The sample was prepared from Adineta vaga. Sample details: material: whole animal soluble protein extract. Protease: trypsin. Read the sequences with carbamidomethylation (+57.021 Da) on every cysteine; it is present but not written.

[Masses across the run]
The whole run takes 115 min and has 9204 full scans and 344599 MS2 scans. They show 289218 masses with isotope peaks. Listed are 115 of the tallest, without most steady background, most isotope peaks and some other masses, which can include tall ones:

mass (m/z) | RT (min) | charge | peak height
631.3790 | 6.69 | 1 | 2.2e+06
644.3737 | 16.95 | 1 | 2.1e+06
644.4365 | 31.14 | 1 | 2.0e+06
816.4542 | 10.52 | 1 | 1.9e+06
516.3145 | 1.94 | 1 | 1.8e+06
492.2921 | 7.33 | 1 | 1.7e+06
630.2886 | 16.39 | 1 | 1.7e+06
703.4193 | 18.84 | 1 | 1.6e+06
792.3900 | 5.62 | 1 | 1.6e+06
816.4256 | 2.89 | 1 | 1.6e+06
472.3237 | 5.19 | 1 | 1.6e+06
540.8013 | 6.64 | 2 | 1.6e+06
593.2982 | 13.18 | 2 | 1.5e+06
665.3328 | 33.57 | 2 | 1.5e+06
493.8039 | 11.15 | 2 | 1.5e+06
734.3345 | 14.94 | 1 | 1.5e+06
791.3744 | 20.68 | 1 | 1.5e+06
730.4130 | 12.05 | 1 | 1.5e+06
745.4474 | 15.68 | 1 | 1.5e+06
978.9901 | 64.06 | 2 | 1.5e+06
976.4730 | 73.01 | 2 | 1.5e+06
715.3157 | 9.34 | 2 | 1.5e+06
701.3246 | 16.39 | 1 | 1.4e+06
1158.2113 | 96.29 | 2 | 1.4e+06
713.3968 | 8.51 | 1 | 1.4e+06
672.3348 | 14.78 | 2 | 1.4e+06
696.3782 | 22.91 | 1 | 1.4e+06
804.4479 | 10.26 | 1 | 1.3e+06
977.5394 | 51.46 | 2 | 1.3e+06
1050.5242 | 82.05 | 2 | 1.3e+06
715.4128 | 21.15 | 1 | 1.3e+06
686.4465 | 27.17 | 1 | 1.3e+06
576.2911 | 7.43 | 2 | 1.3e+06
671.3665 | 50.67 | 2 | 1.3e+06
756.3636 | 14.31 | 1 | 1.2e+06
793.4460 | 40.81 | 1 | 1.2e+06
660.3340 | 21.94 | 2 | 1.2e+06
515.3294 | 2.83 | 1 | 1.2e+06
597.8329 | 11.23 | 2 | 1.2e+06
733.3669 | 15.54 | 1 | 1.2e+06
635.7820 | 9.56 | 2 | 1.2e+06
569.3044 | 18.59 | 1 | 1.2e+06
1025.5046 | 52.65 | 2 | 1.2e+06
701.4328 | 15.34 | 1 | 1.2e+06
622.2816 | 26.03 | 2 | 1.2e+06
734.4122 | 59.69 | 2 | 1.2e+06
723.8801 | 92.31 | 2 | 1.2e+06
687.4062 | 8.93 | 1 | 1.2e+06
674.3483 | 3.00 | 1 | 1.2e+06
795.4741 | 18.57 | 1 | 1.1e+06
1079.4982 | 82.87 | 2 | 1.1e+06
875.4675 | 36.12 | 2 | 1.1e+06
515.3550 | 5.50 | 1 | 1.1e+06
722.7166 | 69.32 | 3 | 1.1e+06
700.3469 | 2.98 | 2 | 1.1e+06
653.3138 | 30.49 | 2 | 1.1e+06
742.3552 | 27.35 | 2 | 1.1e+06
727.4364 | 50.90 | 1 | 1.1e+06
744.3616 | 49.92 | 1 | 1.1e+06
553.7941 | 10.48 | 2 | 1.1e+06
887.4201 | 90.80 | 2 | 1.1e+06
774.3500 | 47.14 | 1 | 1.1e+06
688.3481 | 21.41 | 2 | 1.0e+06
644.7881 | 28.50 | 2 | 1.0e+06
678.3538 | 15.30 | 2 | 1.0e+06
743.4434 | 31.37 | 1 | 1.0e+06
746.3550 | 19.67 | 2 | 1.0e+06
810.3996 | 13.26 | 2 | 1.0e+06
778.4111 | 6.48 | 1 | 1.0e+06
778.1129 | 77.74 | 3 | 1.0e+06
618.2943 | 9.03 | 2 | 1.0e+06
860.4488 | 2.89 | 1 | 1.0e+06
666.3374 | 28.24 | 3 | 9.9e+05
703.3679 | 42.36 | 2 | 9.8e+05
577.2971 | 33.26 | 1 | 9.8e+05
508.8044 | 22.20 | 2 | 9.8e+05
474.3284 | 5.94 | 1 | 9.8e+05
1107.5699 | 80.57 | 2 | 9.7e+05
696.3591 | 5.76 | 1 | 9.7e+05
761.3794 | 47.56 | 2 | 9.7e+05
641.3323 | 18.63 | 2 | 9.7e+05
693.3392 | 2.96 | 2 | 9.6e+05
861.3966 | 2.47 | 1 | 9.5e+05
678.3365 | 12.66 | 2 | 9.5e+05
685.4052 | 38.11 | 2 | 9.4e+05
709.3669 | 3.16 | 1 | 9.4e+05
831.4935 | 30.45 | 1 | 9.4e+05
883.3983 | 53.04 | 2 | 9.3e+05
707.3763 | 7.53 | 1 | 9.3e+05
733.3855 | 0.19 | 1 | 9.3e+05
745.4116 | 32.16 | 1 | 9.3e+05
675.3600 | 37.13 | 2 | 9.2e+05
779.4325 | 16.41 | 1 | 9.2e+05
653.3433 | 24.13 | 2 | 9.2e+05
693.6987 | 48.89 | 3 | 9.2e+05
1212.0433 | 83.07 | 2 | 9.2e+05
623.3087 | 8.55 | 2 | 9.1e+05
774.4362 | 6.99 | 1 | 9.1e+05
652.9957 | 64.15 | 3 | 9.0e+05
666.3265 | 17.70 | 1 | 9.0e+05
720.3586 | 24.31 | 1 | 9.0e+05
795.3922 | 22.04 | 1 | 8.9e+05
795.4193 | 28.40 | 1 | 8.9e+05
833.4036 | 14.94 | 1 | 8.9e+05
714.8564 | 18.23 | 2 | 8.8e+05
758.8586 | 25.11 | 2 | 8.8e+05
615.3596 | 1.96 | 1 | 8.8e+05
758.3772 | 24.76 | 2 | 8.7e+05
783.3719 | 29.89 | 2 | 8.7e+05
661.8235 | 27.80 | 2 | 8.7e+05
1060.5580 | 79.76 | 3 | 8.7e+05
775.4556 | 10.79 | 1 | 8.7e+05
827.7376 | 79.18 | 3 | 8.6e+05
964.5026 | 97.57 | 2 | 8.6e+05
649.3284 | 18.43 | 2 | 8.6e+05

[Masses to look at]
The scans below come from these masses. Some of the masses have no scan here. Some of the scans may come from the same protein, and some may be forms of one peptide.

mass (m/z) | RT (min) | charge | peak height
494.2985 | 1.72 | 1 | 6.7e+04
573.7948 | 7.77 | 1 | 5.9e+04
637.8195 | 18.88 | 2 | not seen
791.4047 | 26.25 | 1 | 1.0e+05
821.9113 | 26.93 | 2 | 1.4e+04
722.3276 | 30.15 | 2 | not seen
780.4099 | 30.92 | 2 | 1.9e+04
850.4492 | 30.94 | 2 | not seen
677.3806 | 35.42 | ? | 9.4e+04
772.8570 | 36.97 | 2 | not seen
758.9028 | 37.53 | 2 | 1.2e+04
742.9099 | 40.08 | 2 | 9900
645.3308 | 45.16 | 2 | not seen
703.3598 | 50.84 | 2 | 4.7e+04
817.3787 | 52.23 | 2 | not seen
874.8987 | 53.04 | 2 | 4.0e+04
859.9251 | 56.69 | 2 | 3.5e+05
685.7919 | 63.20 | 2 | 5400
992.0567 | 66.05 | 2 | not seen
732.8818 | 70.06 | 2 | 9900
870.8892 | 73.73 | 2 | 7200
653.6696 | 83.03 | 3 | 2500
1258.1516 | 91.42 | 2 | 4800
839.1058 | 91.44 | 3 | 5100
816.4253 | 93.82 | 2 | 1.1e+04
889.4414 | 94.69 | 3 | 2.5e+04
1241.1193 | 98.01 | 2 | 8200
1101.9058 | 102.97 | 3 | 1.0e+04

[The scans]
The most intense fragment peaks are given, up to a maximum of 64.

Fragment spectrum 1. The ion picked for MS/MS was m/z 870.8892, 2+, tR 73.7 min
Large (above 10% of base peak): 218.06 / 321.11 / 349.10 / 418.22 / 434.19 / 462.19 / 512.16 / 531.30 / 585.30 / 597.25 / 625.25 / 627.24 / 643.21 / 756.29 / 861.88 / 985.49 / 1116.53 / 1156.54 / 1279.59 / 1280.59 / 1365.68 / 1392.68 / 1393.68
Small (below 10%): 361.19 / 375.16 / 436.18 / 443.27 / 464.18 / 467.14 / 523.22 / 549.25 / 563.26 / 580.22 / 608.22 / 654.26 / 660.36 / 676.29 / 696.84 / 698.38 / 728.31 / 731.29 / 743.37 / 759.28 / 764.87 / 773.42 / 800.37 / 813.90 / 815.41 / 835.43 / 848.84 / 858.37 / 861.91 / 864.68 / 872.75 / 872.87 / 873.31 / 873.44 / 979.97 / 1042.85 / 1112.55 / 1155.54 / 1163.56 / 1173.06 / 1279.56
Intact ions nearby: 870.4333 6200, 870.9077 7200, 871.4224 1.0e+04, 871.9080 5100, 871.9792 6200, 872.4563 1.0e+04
Assignment: CGMIYMDPNQLGWR
Probability correct: 98%
Source protein: Dynein axonemal heavy chain 7 (XAT740_LOCUS32344, A0A815INF9, Adineta ricciae)
Ion assignments: 218.06 (b2), 321.11 (a3), 349.10 (b3), 361.19 (y2), 418.22 (y3), 434.19 (a4), 462.19 (b4), 523.22 (internal-IYMD), 531.30 (y4), 597.25 (a5), 625.25 (b5), 696.84 (y11++), 756.29 (b6), 861.88 (parent-H2O++), 985.49 (y8), 1116.53 (y9), 1279.59 (y10), 1280.59 (y10 M+1), 1392.68 (y11)

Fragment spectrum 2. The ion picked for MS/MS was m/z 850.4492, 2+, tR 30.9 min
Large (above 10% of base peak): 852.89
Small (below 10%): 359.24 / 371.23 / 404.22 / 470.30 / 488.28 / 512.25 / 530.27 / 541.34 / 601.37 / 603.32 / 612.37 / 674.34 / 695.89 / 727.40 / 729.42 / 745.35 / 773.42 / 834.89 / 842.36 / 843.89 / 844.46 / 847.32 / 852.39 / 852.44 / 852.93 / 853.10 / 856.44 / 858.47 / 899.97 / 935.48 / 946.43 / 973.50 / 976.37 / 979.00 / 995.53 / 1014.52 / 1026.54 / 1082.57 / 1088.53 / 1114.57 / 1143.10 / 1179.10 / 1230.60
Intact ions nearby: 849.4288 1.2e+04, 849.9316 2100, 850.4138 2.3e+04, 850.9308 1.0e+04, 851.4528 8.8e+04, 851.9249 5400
Assignment: KEIVAADEAVANEAAAK
Probability correct: 90%
Source protein: Dynein axonemal heavy chain 7 (XAT740_LOCUS32344, A0A815INF9, Adineta ricciae)
Ion assignments: 371.23 (b3), 470.30 (b4), 541.34 (b5), 603.32 (y6), 612.37 (b6), 674.34 (y7), 727.40 (b7), 773.42 (y8), 844.46 (y9), 856.44 (b8), 973.50 (y10), 1026.54 (b10), 1088.53 (y11), 1230.60 (y13)

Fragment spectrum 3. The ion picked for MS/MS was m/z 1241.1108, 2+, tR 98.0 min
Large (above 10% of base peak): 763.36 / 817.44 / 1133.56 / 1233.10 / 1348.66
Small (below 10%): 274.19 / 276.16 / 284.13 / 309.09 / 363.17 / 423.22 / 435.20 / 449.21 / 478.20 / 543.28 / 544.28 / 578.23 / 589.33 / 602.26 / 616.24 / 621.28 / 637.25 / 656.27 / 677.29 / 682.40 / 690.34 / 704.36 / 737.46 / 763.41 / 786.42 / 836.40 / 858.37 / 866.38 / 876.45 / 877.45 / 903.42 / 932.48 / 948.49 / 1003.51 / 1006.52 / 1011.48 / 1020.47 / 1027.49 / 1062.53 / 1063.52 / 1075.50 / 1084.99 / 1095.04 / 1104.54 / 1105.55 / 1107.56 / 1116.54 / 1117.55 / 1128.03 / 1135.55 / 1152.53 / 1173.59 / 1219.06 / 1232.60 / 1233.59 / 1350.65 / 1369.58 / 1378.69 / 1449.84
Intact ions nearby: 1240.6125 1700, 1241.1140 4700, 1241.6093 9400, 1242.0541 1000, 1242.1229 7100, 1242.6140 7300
Assignment: LISFQNLMDAPFPMIPQDFEK
Probability correct: 90%
Source protein: Dynein axonemal heavy chain 7 (XAT740_LOCUS32344, A0A815INF9, Adineta ricciae)
Ion assignments: 276.16 (y2), 284.13 (internal-DAP), 363.17 (internal-SFQ), 589.33 (b5), 763.36 (y6), 876.45 (y7), 1062.53 (b9), 1104.54 (y9), 1105.55 (y9 M+1), 1116.54 (b10-NH3), 1117.55 (b10-NH3 M+1), 1128.03 (y19++), 1133.56 (b10), 1232.60 (parent-NH3++), 1233.10 (parent-NH3++ M+1), 1233.59 (y10-H2O), 1348.66 (y11)

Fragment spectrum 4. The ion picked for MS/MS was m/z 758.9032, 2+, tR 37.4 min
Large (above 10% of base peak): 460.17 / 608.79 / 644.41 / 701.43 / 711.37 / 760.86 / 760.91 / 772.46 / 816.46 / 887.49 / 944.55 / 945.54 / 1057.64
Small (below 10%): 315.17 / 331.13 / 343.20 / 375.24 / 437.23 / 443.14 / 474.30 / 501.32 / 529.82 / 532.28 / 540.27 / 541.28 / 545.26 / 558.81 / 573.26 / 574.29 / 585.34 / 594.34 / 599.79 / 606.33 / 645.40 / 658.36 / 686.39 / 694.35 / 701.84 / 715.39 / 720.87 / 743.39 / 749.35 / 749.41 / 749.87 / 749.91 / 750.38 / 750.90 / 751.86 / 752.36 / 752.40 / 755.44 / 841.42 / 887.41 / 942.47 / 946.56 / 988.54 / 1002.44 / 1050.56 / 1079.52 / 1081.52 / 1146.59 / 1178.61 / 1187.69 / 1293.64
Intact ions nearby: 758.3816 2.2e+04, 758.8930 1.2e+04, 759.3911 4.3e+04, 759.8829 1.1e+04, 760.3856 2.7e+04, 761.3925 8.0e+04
Assignment: SNEEIKDTVNLVR
Probability correct: 99%
Source protein: Dynein axonemal heavy chain 7 (XAT740_LOCUS32344, A0A815INF9, Adineta ricciae) (or a close relative)
Ion assignments: 315.17 (internal-TVN), 331.13 (b3), 443.14 (b4-NH3), 460.17 (b4), 501.32 (y4), 573.26 (b5), 658.36 (y11++), 701.43 (y6), 715.39 (y12++), 749.91 (parent-H2O++), 750.38 (parent-NH3++), 816.46 (y7), 944.55 (y8), 1057.64 (y9)

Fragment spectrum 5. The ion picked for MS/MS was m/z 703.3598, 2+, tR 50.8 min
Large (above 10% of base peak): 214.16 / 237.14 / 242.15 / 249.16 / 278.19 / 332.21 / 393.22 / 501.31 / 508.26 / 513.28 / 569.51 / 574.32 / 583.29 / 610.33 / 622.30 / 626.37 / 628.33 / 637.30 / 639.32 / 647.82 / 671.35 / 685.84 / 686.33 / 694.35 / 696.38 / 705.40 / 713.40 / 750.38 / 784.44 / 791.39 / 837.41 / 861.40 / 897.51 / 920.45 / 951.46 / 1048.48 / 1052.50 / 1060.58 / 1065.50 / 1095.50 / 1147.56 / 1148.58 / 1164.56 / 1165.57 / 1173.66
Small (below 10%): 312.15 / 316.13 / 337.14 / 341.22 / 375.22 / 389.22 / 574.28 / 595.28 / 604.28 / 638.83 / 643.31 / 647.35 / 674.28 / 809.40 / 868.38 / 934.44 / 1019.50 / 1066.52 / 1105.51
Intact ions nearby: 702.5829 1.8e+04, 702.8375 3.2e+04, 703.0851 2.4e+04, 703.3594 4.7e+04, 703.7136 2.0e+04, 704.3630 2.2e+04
Assignment: QLVNNSLEDFAR
Probability correct: 99%
Source protein: Dynein axonemal heavy chain 7 (XAT740_LOCUS32344, A0A815INF9, Adineta ricciae)
Ion assignments: 214.16 (a2), 242.15 (b2), 316.13 (internal-NNS), 341.22 (b3), 508.26 (y4), 574.28 (y10-NH3++), 637.30 (y5), 694.35 (parent-H2O++), 750.38 (y6), 837.41 (y7), 951.46 (y8), 1048.48 (y9-NH3), 1065.50 (y9), 1164.56 (y10)

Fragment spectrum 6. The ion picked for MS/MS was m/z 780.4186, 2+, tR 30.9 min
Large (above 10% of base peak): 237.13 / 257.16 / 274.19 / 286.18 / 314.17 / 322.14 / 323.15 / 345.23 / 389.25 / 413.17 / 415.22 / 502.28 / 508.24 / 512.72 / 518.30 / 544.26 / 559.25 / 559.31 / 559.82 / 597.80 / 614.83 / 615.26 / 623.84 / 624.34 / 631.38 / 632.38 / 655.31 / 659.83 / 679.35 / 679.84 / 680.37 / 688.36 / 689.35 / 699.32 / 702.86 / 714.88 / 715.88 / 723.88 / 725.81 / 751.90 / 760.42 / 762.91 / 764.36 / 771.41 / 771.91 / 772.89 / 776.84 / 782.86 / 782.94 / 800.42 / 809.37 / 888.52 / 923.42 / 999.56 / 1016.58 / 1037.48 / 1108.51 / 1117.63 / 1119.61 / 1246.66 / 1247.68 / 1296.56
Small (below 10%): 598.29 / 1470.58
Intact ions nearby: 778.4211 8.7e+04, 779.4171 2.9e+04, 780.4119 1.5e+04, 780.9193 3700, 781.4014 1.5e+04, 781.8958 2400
Assignment: IAEETQKEIELTR
Probability correct: 99%
Source protein: Dynein axonemal heavy chain 7 (XAT740_LOCUS32344, A0A815INF9, Adineta ricciae)
Ion assignments: 286.18 (a3), 314.17 (b3), 389.25 (y3), 518.30 (y4), 544.26 (b5), 559.31 (y9++), 614.83 (y10-H2O++), 623.84 (y10++), 624.34 (y10++ M+1), 631.38 (y5), 679.35 (y11-H2O++), 679.84 (y11-NH3++), 688.36 (y11++), 714.88 (y12-H2O++), 723.88 (y12++), 760.42 (y6), 771.41 (parent-H2O++), 771.91 (parent-NH3++), 800.42 (b7), 888.52 (y7), 999.56 (y8-NH3), 1016.58 (y8), 1117.63 (y9), 1246.66 (y10)

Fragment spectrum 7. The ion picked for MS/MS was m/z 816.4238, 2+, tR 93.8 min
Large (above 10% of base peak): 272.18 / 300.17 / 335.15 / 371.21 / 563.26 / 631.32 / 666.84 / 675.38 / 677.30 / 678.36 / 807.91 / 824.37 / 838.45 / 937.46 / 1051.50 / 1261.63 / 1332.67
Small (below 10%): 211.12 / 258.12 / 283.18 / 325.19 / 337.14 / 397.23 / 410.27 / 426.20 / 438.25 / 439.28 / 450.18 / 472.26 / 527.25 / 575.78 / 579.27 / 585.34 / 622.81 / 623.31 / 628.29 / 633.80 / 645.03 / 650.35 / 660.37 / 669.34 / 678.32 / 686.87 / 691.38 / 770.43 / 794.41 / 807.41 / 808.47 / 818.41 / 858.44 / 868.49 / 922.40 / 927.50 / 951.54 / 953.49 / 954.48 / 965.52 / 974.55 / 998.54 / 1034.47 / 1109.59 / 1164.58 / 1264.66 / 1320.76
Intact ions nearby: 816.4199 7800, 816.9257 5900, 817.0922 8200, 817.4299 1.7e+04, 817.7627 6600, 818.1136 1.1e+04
Assignment: IWAPLNLFNLDCR
Probability correct: 99%
Source protein: Dynein axonemal heavy chain 7 (XAT740_LOCUS32344, A0A815INF9, Adineta ricciae)
Ion assignments: 258.12 (internal-WA), 272.18 (a2), 300.17 (b2), 325.19 (internal-PLN), 335.15 (y2), 371.21 (b3), 450.18 (y3), 563.26 (y4), 585.34 (internal-PLNLF), 622.81 (y10-NH3++), 623.31 (y10-NH3++ M+1), 631.32 (y10++), 666.84 (y11++), 677.30 (y5), 678.36 (b6-NH3), 807.91 (parent-NH3++), 808.47 (b7), 824.37 (y6), 937.46 (y7), 1034.47 (y8-NH3), 1051.50 (y8), 1164.58 (y9), 1261.63 (y10), 1332.67 (y11)

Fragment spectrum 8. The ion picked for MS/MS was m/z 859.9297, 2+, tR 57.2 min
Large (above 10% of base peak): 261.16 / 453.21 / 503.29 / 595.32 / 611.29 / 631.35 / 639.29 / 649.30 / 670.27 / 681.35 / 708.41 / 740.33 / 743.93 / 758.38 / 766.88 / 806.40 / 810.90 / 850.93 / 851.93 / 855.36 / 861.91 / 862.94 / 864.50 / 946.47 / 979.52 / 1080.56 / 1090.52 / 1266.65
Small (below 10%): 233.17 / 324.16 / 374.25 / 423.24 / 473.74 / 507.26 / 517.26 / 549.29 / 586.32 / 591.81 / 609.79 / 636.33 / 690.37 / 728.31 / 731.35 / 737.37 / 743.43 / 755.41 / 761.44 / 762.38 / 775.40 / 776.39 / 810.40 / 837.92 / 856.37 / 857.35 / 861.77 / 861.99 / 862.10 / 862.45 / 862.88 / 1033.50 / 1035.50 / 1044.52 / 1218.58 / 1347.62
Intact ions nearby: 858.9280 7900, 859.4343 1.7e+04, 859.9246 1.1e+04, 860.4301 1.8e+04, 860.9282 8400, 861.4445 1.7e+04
Assignment: VSHEWTDGVLATTFR
Probability correct: 99%
Source protein: Dynein axonemal heavy chain 7 (XAT740_LOCUS32344, A0A815INF9, Adineta ricciae)
Ion assignments: 324.16 (b3), 423.24 (y3), 453.21 (b4), 507.26 (y4-NH3), 595.32 (y5), 611.29 (a5), 639.29 (b5), 708.41 (y6), 740.33 (b6), 758.38 (y13-NH3++), 766.88 (y13++), 810.40 (y14++), 810.90 (y14++ M+1), 850.93 (parent-H2O++), 855.36 (b7), 864.50 (y8), 979.52 (y9), 1080.56 (y10), 1266.65 (y11)

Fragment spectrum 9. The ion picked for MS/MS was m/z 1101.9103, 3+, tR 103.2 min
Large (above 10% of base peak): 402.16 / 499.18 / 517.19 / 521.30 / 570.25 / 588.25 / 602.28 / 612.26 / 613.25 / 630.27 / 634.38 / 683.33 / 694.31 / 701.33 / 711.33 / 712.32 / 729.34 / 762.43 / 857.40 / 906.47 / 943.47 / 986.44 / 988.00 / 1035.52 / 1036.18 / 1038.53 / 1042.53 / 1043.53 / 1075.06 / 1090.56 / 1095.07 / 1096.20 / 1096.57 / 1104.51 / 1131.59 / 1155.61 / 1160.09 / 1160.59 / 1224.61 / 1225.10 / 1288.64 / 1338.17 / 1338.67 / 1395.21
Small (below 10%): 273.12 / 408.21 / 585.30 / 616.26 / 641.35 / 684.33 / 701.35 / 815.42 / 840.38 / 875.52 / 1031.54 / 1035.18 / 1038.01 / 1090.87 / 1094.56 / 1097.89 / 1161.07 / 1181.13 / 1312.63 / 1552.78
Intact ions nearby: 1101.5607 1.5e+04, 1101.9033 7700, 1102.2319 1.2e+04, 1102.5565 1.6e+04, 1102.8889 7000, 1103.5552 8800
Assignment: EIEDTILEVLSSSAGNLLENETAIQILSSSK
Probability correct: 90%
Source protein: Dynein axonemal heavy chain 7 (XAT740_LOCUS32344, A0A815INF9, Adineta ricciae)
Ion assignments: 408.21 (y4), 521.30 (y5), 570.25 (b5-H2O), 588.25 (b5), 634.38 (y6), 683.33 (b6-H2O), 701.33 (b6), 701.35 (y13-H2O++), 762.43 (y7), 875.52 (y8), 943.47 (b8), 988.00 (y19++), 1031.54 (y20++), 1042.53 (b9), 1043.53 (b9 M+1), 1075.06 (y21++), 1131.59 (y22++), 1155.61 (b10), 1181.13 (y23++)
Another precursor seems to contribute: SNAEDIVQEMLTYLETADYTIREEMVLK, charge 3, m/z 1102.21; its peaks: 273.12 (b3), 402.16 (b4), 517.19 (b5), 630.27 (b6), 857.40 (b8), 986.44 (b9)

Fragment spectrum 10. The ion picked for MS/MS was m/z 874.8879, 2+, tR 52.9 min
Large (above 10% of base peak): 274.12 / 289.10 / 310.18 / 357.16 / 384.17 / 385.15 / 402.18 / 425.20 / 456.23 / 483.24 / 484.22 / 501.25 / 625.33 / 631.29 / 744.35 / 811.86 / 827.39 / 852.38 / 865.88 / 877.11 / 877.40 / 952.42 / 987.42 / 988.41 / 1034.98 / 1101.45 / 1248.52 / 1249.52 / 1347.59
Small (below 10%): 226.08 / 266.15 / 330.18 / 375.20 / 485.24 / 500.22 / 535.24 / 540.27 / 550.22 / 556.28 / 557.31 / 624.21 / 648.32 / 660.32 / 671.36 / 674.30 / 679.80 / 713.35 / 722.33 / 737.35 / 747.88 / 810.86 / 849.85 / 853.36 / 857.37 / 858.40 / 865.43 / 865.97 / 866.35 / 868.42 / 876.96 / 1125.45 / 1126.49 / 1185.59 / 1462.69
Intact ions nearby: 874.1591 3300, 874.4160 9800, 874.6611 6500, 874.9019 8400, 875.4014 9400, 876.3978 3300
Assignment: QCIVFNCSDSLDYK
Probability correct: 99%
Source protein: Dynein axonemal heavy chain 7 (XAT740_LOCUS32344, A0A815INF9, Adineta ricciae)
Ion assignments: 274.12 (internal-CI), 289.10 (b2), 310.18 (y2), 384.17 (b3-H2O), 385.15 (b3-NH3), 402.18 (b3), 425.20 (y3), 483.24 (b4-H2O), 484.22 (b4-NH3), 501.25 (b4), 625.33 (y5), 631.29 (b5-NH3), 648.32 (b5), 674.30 (y11++), 744.35 (b6-H2O), 810.86 (y13++), 827.39 (y7), 865.88 (parent-H2O++), 987.42 (y8), 1101.45 (y9), 1248.52 (y10), 1249.52 (y10 M+1), 1347.59 (y11)

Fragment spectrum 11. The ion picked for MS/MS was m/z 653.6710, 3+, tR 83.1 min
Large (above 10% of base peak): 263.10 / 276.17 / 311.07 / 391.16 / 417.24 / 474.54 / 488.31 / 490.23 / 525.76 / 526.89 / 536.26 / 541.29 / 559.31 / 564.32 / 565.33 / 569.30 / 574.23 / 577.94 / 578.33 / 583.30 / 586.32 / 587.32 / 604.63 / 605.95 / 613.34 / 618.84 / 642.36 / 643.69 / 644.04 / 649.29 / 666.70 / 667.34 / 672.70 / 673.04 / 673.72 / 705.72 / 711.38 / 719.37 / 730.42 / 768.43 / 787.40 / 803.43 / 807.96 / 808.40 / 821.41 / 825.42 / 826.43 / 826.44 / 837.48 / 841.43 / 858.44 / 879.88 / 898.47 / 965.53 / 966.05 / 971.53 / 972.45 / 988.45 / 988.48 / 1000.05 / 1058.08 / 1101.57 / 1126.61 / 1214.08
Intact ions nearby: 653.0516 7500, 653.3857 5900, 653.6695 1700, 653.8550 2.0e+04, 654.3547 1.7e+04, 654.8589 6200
Assignment: KIESTPMALYNFFIER
Probability correct: 99%
Source protein: Dynein axonemal heavy chain 7 (XAT740_LOCUS32344, A0A815INF9, Adineta ricciae)
Ion assignments: 417.24 (y3), 541.29 (b5-H2O), 559.31 (b5), 564.32 (y4), 711.38 (y5), 787.40 (b7), 808.40 (y6-NH3), 825.42 (y6), 858.44 (b8), 971.53 (b9), 988.48 (y7), 1101.57 (y8)

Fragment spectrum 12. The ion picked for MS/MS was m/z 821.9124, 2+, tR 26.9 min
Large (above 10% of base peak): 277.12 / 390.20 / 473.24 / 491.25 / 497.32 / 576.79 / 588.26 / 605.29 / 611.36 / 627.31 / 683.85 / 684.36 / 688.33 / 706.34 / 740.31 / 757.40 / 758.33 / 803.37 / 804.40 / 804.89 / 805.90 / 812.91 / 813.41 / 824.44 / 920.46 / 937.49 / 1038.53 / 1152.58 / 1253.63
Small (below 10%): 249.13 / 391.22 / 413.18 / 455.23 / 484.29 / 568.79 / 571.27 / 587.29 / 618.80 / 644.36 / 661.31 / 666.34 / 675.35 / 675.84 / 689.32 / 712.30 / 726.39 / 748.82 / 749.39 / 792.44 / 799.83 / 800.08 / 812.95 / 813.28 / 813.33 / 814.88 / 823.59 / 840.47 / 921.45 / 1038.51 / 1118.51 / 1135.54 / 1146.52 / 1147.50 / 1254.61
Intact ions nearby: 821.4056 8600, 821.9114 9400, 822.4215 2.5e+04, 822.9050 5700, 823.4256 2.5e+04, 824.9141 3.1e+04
Assignment: EFLTNTNPDNPRPK
Probability correct: 99%
Source protein: a variant or close relative of Dynein axonemal heavy chain 7 (XAT740_LOCUS32344, A0A815INF9, Adineta ricciae)
Ion assignments: 249.13 (a2), 277.12 (b2), 390.20 (b3), 473.24 (b4-H2O), 491.25 (b4), 497.32 (y4), 576.79 (y10++), 587.29 (b5-H2O), 588.26 (b5-NH3), 605.29 (b5), 611.36 (y5), 618.80 (y11-NH3++), 627.31 (y11++), 675.35 (y12-NH3++), 683.85 (y12++), 688.33 (b6-H2O), 689.32 (b6-NH3), 706.34 (b6), 726.39 (y6), 757.40 (y13++), 803.37 (b7-NH3), 812.91 (parent-H2O++), 813.41 (parent-NH3++), 920.46 (y8-NH3), 937.49 (y8), 1038.53 (y9), 1118.51 (a10), 1135.54 (y10-NH3), 1146.52 (b10), 1152.58 (y10), 1253.63 (y11)

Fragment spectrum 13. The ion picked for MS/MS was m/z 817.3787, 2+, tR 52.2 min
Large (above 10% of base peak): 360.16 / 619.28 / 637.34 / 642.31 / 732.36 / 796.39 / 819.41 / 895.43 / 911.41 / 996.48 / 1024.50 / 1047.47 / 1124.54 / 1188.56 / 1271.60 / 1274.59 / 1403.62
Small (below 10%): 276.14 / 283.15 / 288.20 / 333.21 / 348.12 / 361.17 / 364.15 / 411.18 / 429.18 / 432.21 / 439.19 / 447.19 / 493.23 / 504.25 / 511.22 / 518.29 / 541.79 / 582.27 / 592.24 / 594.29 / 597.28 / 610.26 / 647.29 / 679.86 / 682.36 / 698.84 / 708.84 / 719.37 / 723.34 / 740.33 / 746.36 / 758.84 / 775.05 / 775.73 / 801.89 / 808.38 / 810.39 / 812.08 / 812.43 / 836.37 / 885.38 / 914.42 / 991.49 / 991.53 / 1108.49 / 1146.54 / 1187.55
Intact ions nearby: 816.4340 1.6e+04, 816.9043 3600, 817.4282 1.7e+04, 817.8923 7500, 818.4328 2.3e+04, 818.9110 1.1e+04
Assignment: VMESYLDDYNAVSK
Probability correct: 99%
Source protein: Dynein axonemal heavy chain 7 (XAT740_LOCUS32344, A0A815INF9, Adineta ricciae)
Ion assignments: 333.21 (y3), 360.16 (b3), 429.18 (b4-H2O), 447.19 (b4), 493.23 (internal-ESYL), 518.29 (y5), 592.24 (b5-H2O), 594.29 (y10++), 610.26 (b5), 723.34 (b6), 758.84 (y13-H2O++), 796.39 (y7), 808.38 (parent-H2O++), 911.41 (y8), 1024.50 (y9), 1187.55 (y10), 1188.56 (y10 M+1), 1274.59 (y11), 1403.62 (y12)

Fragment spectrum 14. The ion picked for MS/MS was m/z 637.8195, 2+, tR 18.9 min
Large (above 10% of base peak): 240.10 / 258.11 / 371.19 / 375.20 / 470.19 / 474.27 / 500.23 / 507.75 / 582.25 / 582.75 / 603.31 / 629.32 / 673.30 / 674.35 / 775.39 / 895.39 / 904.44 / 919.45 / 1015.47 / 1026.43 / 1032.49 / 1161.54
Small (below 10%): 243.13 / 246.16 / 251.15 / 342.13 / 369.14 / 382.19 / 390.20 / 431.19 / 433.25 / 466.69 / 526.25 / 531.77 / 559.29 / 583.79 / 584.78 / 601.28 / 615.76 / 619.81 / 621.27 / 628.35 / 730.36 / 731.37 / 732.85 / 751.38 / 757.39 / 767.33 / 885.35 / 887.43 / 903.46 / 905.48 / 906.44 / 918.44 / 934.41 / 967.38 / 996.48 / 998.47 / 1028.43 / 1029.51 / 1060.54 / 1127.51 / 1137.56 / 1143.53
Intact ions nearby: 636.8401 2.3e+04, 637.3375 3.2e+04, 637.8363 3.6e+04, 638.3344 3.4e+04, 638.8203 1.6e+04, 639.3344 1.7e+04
Assignment: IEQETAEVEAR
Probability correct: 99%
Source protein: Dynein axonemal heavy chain 7 (XAT740_LOCUS32344, A0A815INF9, Adineta ricciae)
Ion assignments: 240.10 (internal-EQ-H2O), 243.13 (b2), 246.16 (y2), 258.11 (internal-EQ), 371.19 (b3), 375.20 (y3), 474.27 (y4), 500.23 (b4), 507.75 (y9-H2O++), 601.28 (b5), 603.31 (y5), 674.35 (y6), 757.39 (y7-H2O), 775.39 (y7), 904.44 (y8), 1015.47 (y9-NH3), 1032.49 (y9), 1143.53 (y10-H2O), 1161.54 (y10)

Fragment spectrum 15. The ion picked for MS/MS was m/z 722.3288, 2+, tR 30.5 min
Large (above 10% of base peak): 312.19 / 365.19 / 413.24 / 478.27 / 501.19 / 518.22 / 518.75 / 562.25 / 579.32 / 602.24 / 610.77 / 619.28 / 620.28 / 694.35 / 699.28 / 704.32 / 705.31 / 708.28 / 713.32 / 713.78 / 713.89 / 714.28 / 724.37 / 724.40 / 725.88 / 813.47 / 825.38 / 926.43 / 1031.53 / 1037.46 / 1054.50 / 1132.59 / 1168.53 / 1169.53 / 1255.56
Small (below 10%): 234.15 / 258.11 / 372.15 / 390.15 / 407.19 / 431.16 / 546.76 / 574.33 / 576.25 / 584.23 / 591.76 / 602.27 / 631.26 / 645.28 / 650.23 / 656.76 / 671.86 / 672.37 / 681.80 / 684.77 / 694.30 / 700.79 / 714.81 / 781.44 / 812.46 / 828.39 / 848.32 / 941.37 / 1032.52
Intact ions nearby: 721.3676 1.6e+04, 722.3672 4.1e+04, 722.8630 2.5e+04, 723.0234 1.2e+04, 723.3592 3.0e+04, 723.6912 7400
Assignment: TSSNQTMDTIMSK
Probability correct: 99%
Source protein: Dynein axonemal heavy chain 7 (XAT740_LOCUS32344, A0A815INF9, Adineta ricciae)
Ion assignments: 234.15 (y2), 258.11 (b3-H2O), 365.19 (y3), 372.15 (b4-H2O), 390.15 (b4), 478.27 (y4), 501.19 (b5-NH3), 518.22 (b5), 518.75 (y9-H2O++), 576.25 (y10-NH3++), 579.32 (y5), 602.24 (b6-NH3), 619.28 (b6), 694.35 (y6), 713.32 (parent-H2O++), 825.38 (y7), 848.32 (b8-NH3), 926.43 (y8), 1037.46 (y9-NH3), 1054.50 (y9), 1168.53 (y10), 1169.53 (y10 M+1), 1255.56 (y11)

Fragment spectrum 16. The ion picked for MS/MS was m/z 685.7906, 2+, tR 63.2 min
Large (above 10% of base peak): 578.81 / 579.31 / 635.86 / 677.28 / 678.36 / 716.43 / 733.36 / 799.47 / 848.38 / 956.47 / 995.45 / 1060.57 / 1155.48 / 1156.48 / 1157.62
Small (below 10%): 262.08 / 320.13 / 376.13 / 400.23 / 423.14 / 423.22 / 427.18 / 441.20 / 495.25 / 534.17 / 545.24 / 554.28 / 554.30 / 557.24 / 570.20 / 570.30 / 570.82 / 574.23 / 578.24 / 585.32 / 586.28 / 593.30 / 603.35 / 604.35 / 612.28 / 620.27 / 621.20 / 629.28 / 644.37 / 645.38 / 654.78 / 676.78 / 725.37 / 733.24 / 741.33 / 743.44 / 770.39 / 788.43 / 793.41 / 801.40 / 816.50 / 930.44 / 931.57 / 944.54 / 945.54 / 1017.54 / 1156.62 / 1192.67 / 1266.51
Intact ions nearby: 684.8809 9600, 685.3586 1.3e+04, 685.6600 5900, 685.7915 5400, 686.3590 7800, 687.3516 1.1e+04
Assignment: NTCFDFYFEK
Probability correct: 99%
Source protein: Dynein axonemal heavy chain 7 (XAT740_LOCUS32344, A0A815INF9, Adineta ricciae)
Ion assignments: 376.13 (b3), 423.14 (internal-CFD), 423.22 (y3), 570.20 (internal-CFDF), 578.24 (y8++), 586.28 (y4), 621.20 (b5-NH3), 676.78 (parent-H2O++), 677.28 (parent-NH3++), 733.36 (y5), 848.38 (y6), 995.45 (y7), 1155.48 (y8), 1156.48 (y8 M+1)
Another precursor seems to contribute: VLPDEVLNTLQK, charge 2, m/z 684.89; its peaks: 554.28 (b5), 603.35 (y5), 716.43 (y6), 944.54 (y8), 1156.62 (y10)

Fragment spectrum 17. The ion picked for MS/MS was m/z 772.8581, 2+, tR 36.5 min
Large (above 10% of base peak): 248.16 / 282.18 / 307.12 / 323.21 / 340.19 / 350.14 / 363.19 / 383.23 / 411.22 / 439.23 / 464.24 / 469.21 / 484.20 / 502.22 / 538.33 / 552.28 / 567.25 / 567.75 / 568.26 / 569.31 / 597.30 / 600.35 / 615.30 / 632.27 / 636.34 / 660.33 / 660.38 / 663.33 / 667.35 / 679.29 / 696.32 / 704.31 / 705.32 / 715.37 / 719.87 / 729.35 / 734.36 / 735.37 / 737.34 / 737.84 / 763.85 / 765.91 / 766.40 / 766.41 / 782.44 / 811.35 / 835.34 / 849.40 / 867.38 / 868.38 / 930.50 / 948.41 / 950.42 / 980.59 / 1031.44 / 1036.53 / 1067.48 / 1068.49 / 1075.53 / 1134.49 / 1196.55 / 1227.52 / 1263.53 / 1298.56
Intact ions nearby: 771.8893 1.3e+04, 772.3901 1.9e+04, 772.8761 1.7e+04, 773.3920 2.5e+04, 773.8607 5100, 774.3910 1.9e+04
Assignment: no confident match

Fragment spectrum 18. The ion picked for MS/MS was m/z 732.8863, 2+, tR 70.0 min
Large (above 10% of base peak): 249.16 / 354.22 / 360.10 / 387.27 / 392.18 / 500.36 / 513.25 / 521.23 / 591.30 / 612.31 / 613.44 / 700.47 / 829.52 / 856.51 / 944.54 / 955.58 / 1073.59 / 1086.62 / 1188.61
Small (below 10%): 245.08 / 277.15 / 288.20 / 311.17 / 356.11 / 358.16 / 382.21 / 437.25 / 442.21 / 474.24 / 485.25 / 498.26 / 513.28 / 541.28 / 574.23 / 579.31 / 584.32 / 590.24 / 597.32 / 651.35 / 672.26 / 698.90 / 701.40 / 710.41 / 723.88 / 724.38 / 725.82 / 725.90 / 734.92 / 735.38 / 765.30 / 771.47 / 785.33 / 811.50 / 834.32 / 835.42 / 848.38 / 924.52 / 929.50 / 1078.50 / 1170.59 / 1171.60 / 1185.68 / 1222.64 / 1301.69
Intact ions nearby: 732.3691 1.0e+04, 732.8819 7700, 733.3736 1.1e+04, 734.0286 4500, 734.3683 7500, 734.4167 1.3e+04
Assignment: YLDEDESILVLR
Probability correct: 99%
Source protein: Dynein axonemal heavy chain 7 (XAT740_LOCUS32344, A0A815INF9, Adineta ricciae)
Ion assignments: 245.08 (internal-DE), 249.16 (a2), 277.15 (b2), 288.20 (y2), 358.16 (internal-LDE), 360.10 (internal-DED), 387.27 (y3), 392.18 (b3), 500.36 (y4), 521.23 (b4), 613.44 (y5), 651.35 (y11++), 700.47 (y6), 723.88 (parent-H2O++), 724.38 (parent-NH3++), 765.30 (b6), 811.50 (y7-H2O), 829.52 (y7), 834.32 (b7-H2O), 944.54 (y8), 1073.59 (y9), 1078.50 (b9), 1170.59 (y10-H2O), 1171.60 (y10-NH3), 1188.61 (y10), 1301.69 (y11)

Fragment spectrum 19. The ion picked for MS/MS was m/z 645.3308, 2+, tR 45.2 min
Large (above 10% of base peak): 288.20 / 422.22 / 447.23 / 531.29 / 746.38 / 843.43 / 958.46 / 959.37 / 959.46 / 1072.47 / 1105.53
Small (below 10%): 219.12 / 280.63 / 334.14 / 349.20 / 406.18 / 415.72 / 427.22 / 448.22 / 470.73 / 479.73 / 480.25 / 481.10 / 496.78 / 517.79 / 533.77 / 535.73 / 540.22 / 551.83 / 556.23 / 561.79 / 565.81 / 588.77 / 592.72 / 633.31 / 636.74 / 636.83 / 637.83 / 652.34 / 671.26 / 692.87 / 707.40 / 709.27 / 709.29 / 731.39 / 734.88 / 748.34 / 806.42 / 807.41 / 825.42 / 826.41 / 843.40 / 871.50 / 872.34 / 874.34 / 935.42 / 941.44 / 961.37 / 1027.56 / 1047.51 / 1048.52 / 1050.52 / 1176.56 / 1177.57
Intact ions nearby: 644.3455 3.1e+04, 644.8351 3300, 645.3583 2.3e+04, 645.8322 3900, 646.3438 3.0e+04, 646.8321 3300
Assignment: IAFDPTNQDIR
Probability correct: 99%
Source protein: Dynein axonemal heavy chain 7 (XAT740_LOCUS32344, A0A815INF9, Adineta ricciae)
Ion assignments: 288.20 (y2), 334.14 (internal-AFD), 422.22 (y7++), 447.23 (b4), 470.73 (y8-H2O++), 479.73 (y8++), 531.29 (y4), 746.38 (y6), 825.42 (y7-H2O), 826.41 (y7-NH3), 843.43 (y7), 941.44 (y8-NH3), 958.46 (y8), 959.46 (y8 M+1), 1105.53 (y9), 1176.56 (y10), 1177.57 (y10 M+1)

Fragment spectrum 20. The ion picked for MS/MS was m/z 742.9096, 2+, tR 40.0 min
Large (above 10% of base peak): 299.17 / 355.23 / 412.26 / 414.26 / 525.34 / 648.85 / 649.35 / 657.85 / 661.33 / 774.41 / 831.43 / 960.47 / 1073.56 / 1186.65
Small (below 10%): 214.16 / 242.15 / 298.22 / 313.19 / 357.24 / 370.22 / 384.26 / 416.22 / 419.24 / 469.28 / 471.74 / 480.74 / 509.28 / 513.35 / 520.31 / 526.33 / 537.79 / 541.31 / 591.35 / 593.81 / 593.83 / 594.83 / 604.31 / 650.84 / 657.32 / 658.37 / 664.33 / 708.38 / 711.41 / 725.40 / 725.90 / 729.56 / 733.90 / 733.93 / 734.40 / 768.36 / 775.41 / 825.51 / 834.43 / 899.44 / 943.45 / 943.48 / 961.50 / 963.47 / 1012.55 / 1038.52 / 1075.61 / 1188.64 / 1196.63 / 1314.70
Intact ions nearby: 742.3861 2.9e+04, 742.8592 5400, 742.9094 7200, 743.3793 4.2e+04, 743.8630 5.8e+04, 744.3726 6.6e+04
Assignment: AVQLIEGLGGEKDR
Probability correct: 99%
Source protein: Dynein axonemal heavy chain 7 (XAT740_LOCUS32344, A0A815INF9, Adineta ricciae)
Ion assignments: 214.16 (internal-QL-CO), 242.15 (internal-QL), 299.17 (b3), 355.23 (internal-QLI), 384.26 (a4), 412.26 (b4), 416.22 (y8++), 471.74 (y9-H2O++), 480.74 (y9++), 525.34 (b5), 593.83 (y11++), 604.31 (y5), 648.85 (y12-H2O++), 649.35 (y12-NH3++), 657.85 (y12++), 661.33 (y6), 711.41 (b7), 733.90 (parent-H2O++), 734.40 (parent-NH3++), 774.41 (y7), 831.43 (y8), 943.45 (y9-NH3), 960.47 (y9), 1073.56 (y10), 1186.65 (y11), 1314.70 (y12)

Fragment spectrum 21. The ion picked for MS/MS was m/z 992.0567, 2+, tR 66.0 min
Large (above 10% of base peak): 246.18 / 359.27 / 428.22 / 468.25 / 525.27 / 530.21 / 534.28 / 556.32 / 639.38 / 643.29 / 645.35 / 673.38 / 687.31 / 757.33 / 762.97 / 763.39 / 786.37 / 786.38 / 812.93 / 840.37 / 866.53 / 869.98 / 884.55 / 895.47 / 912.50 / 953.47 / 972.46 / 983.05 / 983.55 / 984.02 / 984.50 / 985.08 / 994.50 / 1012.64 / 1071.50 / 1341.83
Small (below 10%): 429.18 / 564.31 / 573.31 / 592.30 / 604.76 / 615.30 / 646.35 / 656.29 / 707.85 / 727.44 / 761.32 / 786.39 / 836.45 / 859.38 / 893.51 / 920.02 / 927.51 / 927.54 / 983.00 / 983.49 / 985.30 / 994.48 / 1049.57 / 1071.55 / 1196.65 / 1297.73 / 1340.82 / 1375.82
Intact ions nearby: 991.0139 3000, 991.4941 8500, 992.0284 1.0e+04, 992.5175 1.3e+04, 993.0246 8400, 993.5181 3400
Assignment: EAEEALNTLKPSELVIVK
Probability correct: 99%
Source protein: Dynein axonemal heavy chain 7 (XAT740_LOCUS32344, A0A815INF9, Adineta ricciae)
Ion assignments: 246.18 (y2), 359.27 (y3), 428.22 (internal-EALN), 530.21 (b5), 615.30 (a6), 643.29 (b6), 727.44 (y13++), 757.33 (b7), 762.97 (y14++), 763.39 (b14++), 812.93 (b15++), 840.37 (b8-H2O), 866.53 (y8-H2O), 884.55 (y8), 927.54 (y17++), 953.47 (b9-H2O), 983.05 (parent-H2O++), 983.55 (parent-NH3++), 1012.64 (y9), 1340.82 (y12), 1341.83 (y12 M+1)
Another precursor seems to contribute: GHYITDVFHPGLQGWVR, charge 2, m/z 991.51; its peaks: 687.31 (b6), 786.38 (b7), 912.50 (y8), 1049.57 (y9)

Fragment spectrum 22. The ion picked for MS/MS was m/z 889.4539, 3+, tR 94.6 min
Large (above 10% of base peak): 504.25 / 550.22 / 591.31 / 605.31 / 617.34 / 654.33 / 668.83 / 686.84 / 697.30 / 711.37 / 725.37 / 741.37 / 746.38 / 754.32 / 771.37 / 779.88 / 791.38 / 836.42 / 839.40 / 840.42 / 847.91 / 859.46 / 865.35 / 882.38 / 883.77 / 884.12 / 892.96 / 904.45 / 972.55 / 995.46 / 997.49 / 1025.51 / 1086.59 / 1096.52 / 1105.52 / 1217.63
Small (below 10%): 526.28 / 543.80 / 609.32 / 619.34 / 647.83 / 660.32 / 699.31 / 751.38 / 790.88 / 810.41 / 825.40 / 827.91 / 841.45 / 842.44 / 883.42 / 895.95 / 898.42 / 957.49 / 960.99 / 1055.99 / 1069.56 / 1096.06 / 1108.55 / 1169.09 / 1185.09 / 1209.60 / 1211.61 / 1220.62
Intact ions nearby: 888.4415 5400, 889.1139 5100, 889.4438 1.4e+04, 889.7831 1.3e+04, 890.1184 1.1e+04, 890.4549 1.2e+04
Assignment: LNAQVFHWPENIMNILELNQSR
Probability correct: 45%
Could also be: LNAQVFHWPENIMNILEINQSR, 45%
Source protein: Dynein axonemal heavy chain 7 (XAT740_LOCUS32344, A0A815INF9, Adineta ricciae)
Ion assignments under the best match: 504.25 (y4), 543.80 (y9++), 609.32 (y10++), 617.34 (y5), 660.32 (b11-NH3++), 668.83 (b11++), 725.37 (b12++), 746.38 (y6), 790.88 (b13++), 810.41 (b7), 839.40 (b14-NH3++), 841.45 (y7-H2O), 842.44 (y7-NH3), 847.91 (b14++), 859.46 (y7), 883.77 (parent-NH3+++), 895.95 (b15-NH3++), 904.45 (b15++), 960.99 (b16++), 972.55 (y8), 997.49 (y16++), 1025.51 (b17++), 1069.56 (y9-NH3), 1086.59 (y9), 1211.61 (y20-NH3++), 1217.63 (y10)

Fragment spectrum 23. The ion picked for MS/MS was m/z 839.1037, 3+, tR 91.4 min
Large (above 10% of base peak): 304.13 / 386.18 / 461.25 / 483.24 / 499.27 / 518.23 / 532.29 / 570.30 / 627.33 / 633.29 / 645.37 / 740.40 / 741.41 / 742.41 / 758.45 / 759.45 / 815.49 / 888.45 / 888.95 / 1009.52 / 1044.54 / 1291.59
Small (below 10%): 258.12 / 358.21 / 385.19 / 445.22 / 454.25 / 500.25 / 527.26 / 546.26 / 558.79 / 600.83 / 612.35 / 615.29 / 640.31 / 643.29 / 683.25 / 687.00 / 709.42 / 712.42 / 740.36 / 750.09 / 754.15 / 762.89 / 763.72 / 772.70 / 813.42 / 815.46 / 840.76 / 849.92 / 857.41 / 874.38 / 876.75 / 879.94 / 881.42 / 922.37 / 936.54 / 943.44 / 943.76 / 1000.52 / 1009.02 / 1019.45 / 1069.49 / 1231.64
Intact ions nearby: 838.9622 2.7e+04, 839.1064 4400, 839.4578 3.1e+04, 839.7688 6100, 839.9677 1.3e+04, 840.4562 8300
Assignment: AWQIAGLPVDSFSVDNGIIATNAR
Probability correct: 99%
Source protein: Dynein axonemal heavy chain 7 (XAT740_LOCUS32344, A0A815INF9, Adineta ricciae)
Ion assignments: 258.12 (b2), 386.18 (b3), 461.25 (y4), 499.27 (b4), 532.29 (y5), 546.26 (internal-PVDSF), 570.30 (b5), 627.33 (b6), 633.29 (internal-PVDSFS), 645.37 (y6), 712.42 (a7), 740.40 (b7), 741.41 (y7-NH3), 758.45 (y7), 815.46 (y8), 879.94 (y17-NH3++), 888.45 (y17++), 888.95 (y17++ M+1), 936.54 (b9), 1000.52 (y20-NH3++), 1009.02 (y20++), 1009.52 (y20++ M+1), 1044.54 (y10)

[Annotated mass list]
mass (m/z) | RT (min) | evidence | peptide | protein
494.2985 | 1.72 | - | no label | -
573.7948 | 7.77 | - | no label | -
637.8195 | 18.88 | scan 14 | IEQETAEVEAR | Dynein axonemal heavy chain 7 (A0A815INF9)
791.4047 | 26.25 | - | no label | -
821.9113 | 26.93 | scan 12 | EFLTNTNPDNPRPK | a variant or close relative of Dynein axonemal heavy chain 7 (A0A815INF9)
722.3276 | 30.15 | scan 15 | TSSNQTMDTIMSK | Dynein axonemal heavy chain 7 (A0A815INF9)
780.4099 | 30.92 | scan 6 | IAEETQKEIELTR | Dynein axonemal heavy chain 7 (A0A815INF9)
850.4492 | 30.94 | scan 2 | KEIVAADEAVANEAAAK | Dynein axonemal heavy chain 7 (A0A815INF9)
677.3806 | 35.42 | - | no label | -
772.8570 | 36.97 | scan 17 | no label | -
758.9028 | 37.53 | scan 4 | SNEEIKDTVNLVR | Dynein axonemal heavy chain 7 (A0A815INF9) (or a close relative)
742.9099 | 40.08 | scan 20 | AVQLIEGLGGEKDR | Dynein axonemal heavy chain 7 (A0A815INF9)
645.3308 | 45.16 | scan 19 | IAFDPTNQDIR | Dynein axonemal heavy chain 7 (A0A815INF9)
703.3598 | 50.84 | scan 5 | QLVNNSLEDFAR | Dynein axonemal heavy chain 7 (A0A815INF9)
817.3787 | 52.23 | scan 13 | VMESYLDDYNAVSK | Dynein axonemal heavy chain 7 (A0A815INF9)
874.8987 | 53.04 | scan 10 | QCIVFNCSDSLDYK | Dynein axonemal heavy chain 7 (A0A815INF9)
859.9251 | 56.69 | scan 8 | VSHEWTDGVLATTFR | Dynein axonemal heavy chain 7 (A0A815INF9)
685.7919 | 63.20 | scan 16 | NTCFDFYFEK | Dynein axonemal heavy chain 7 (A0A815INF9)
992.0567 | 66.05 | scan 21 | EAEEALNTLKPSELVIVK | Dynein axonemal heavy chain 7 (A0A815INF9)
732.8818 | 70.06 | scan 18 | YLDEDESILVLR | Dynein axonemal heavy chain 7 (A0A815INF9)
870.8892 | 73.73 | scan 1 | CGMIYMDPNQLGWR | Dynein axonemal heavy chain 7 (A0A815INF9)
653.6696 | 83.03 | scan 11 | KIESTPMALYNFFIER | Dynein axonemal heavy chain 7 (A0A815INF9)
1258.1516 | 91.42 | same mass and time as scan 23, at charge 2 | AWQIAGLPVDSFSVDNGIIATNAR | Dynein axonemal heavy chain 7 (A0A815INF9)
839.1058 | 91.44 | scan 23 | AWQIAGLPVDSFSVDNGIIATNAR | Dynein axonemal heavy chain 7 (A0A815INF9)
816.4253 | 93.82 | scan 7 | IWAPLNLFNLDCR | Dynein axonemal heavy chain 7 (A0A815INF9)
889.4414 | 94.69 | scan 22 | LNAQVFHWPENIMNILELNQSR (I or L uncertain) | Dynein axonemal heavy chain 7 (A0A815INF9)
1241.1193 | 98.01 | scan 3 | LISFQNLMDAPFPMIPQDFEK | Dynein axonemal heavy chain 7 (A0A815INF9)
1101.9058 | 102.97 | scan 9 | EIEDTILEVLSSSAGNLLENETAIQILSSSK | Dynein axonemal heavy chain 7 (A0A815INF9)

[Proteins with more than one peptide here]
- Scans 1, 2, 3, 4, 5, 6, 7, 8, 9, 10, 11, 12, 13, 14, 15, 16, 18, 19, 20, 21, 22 and 23: 22 peptides of Dynein axonemal heavy chain 7 (XAT740_LOCUS32344, A0A815INF9, Adineta ricciae) or of its close relatives.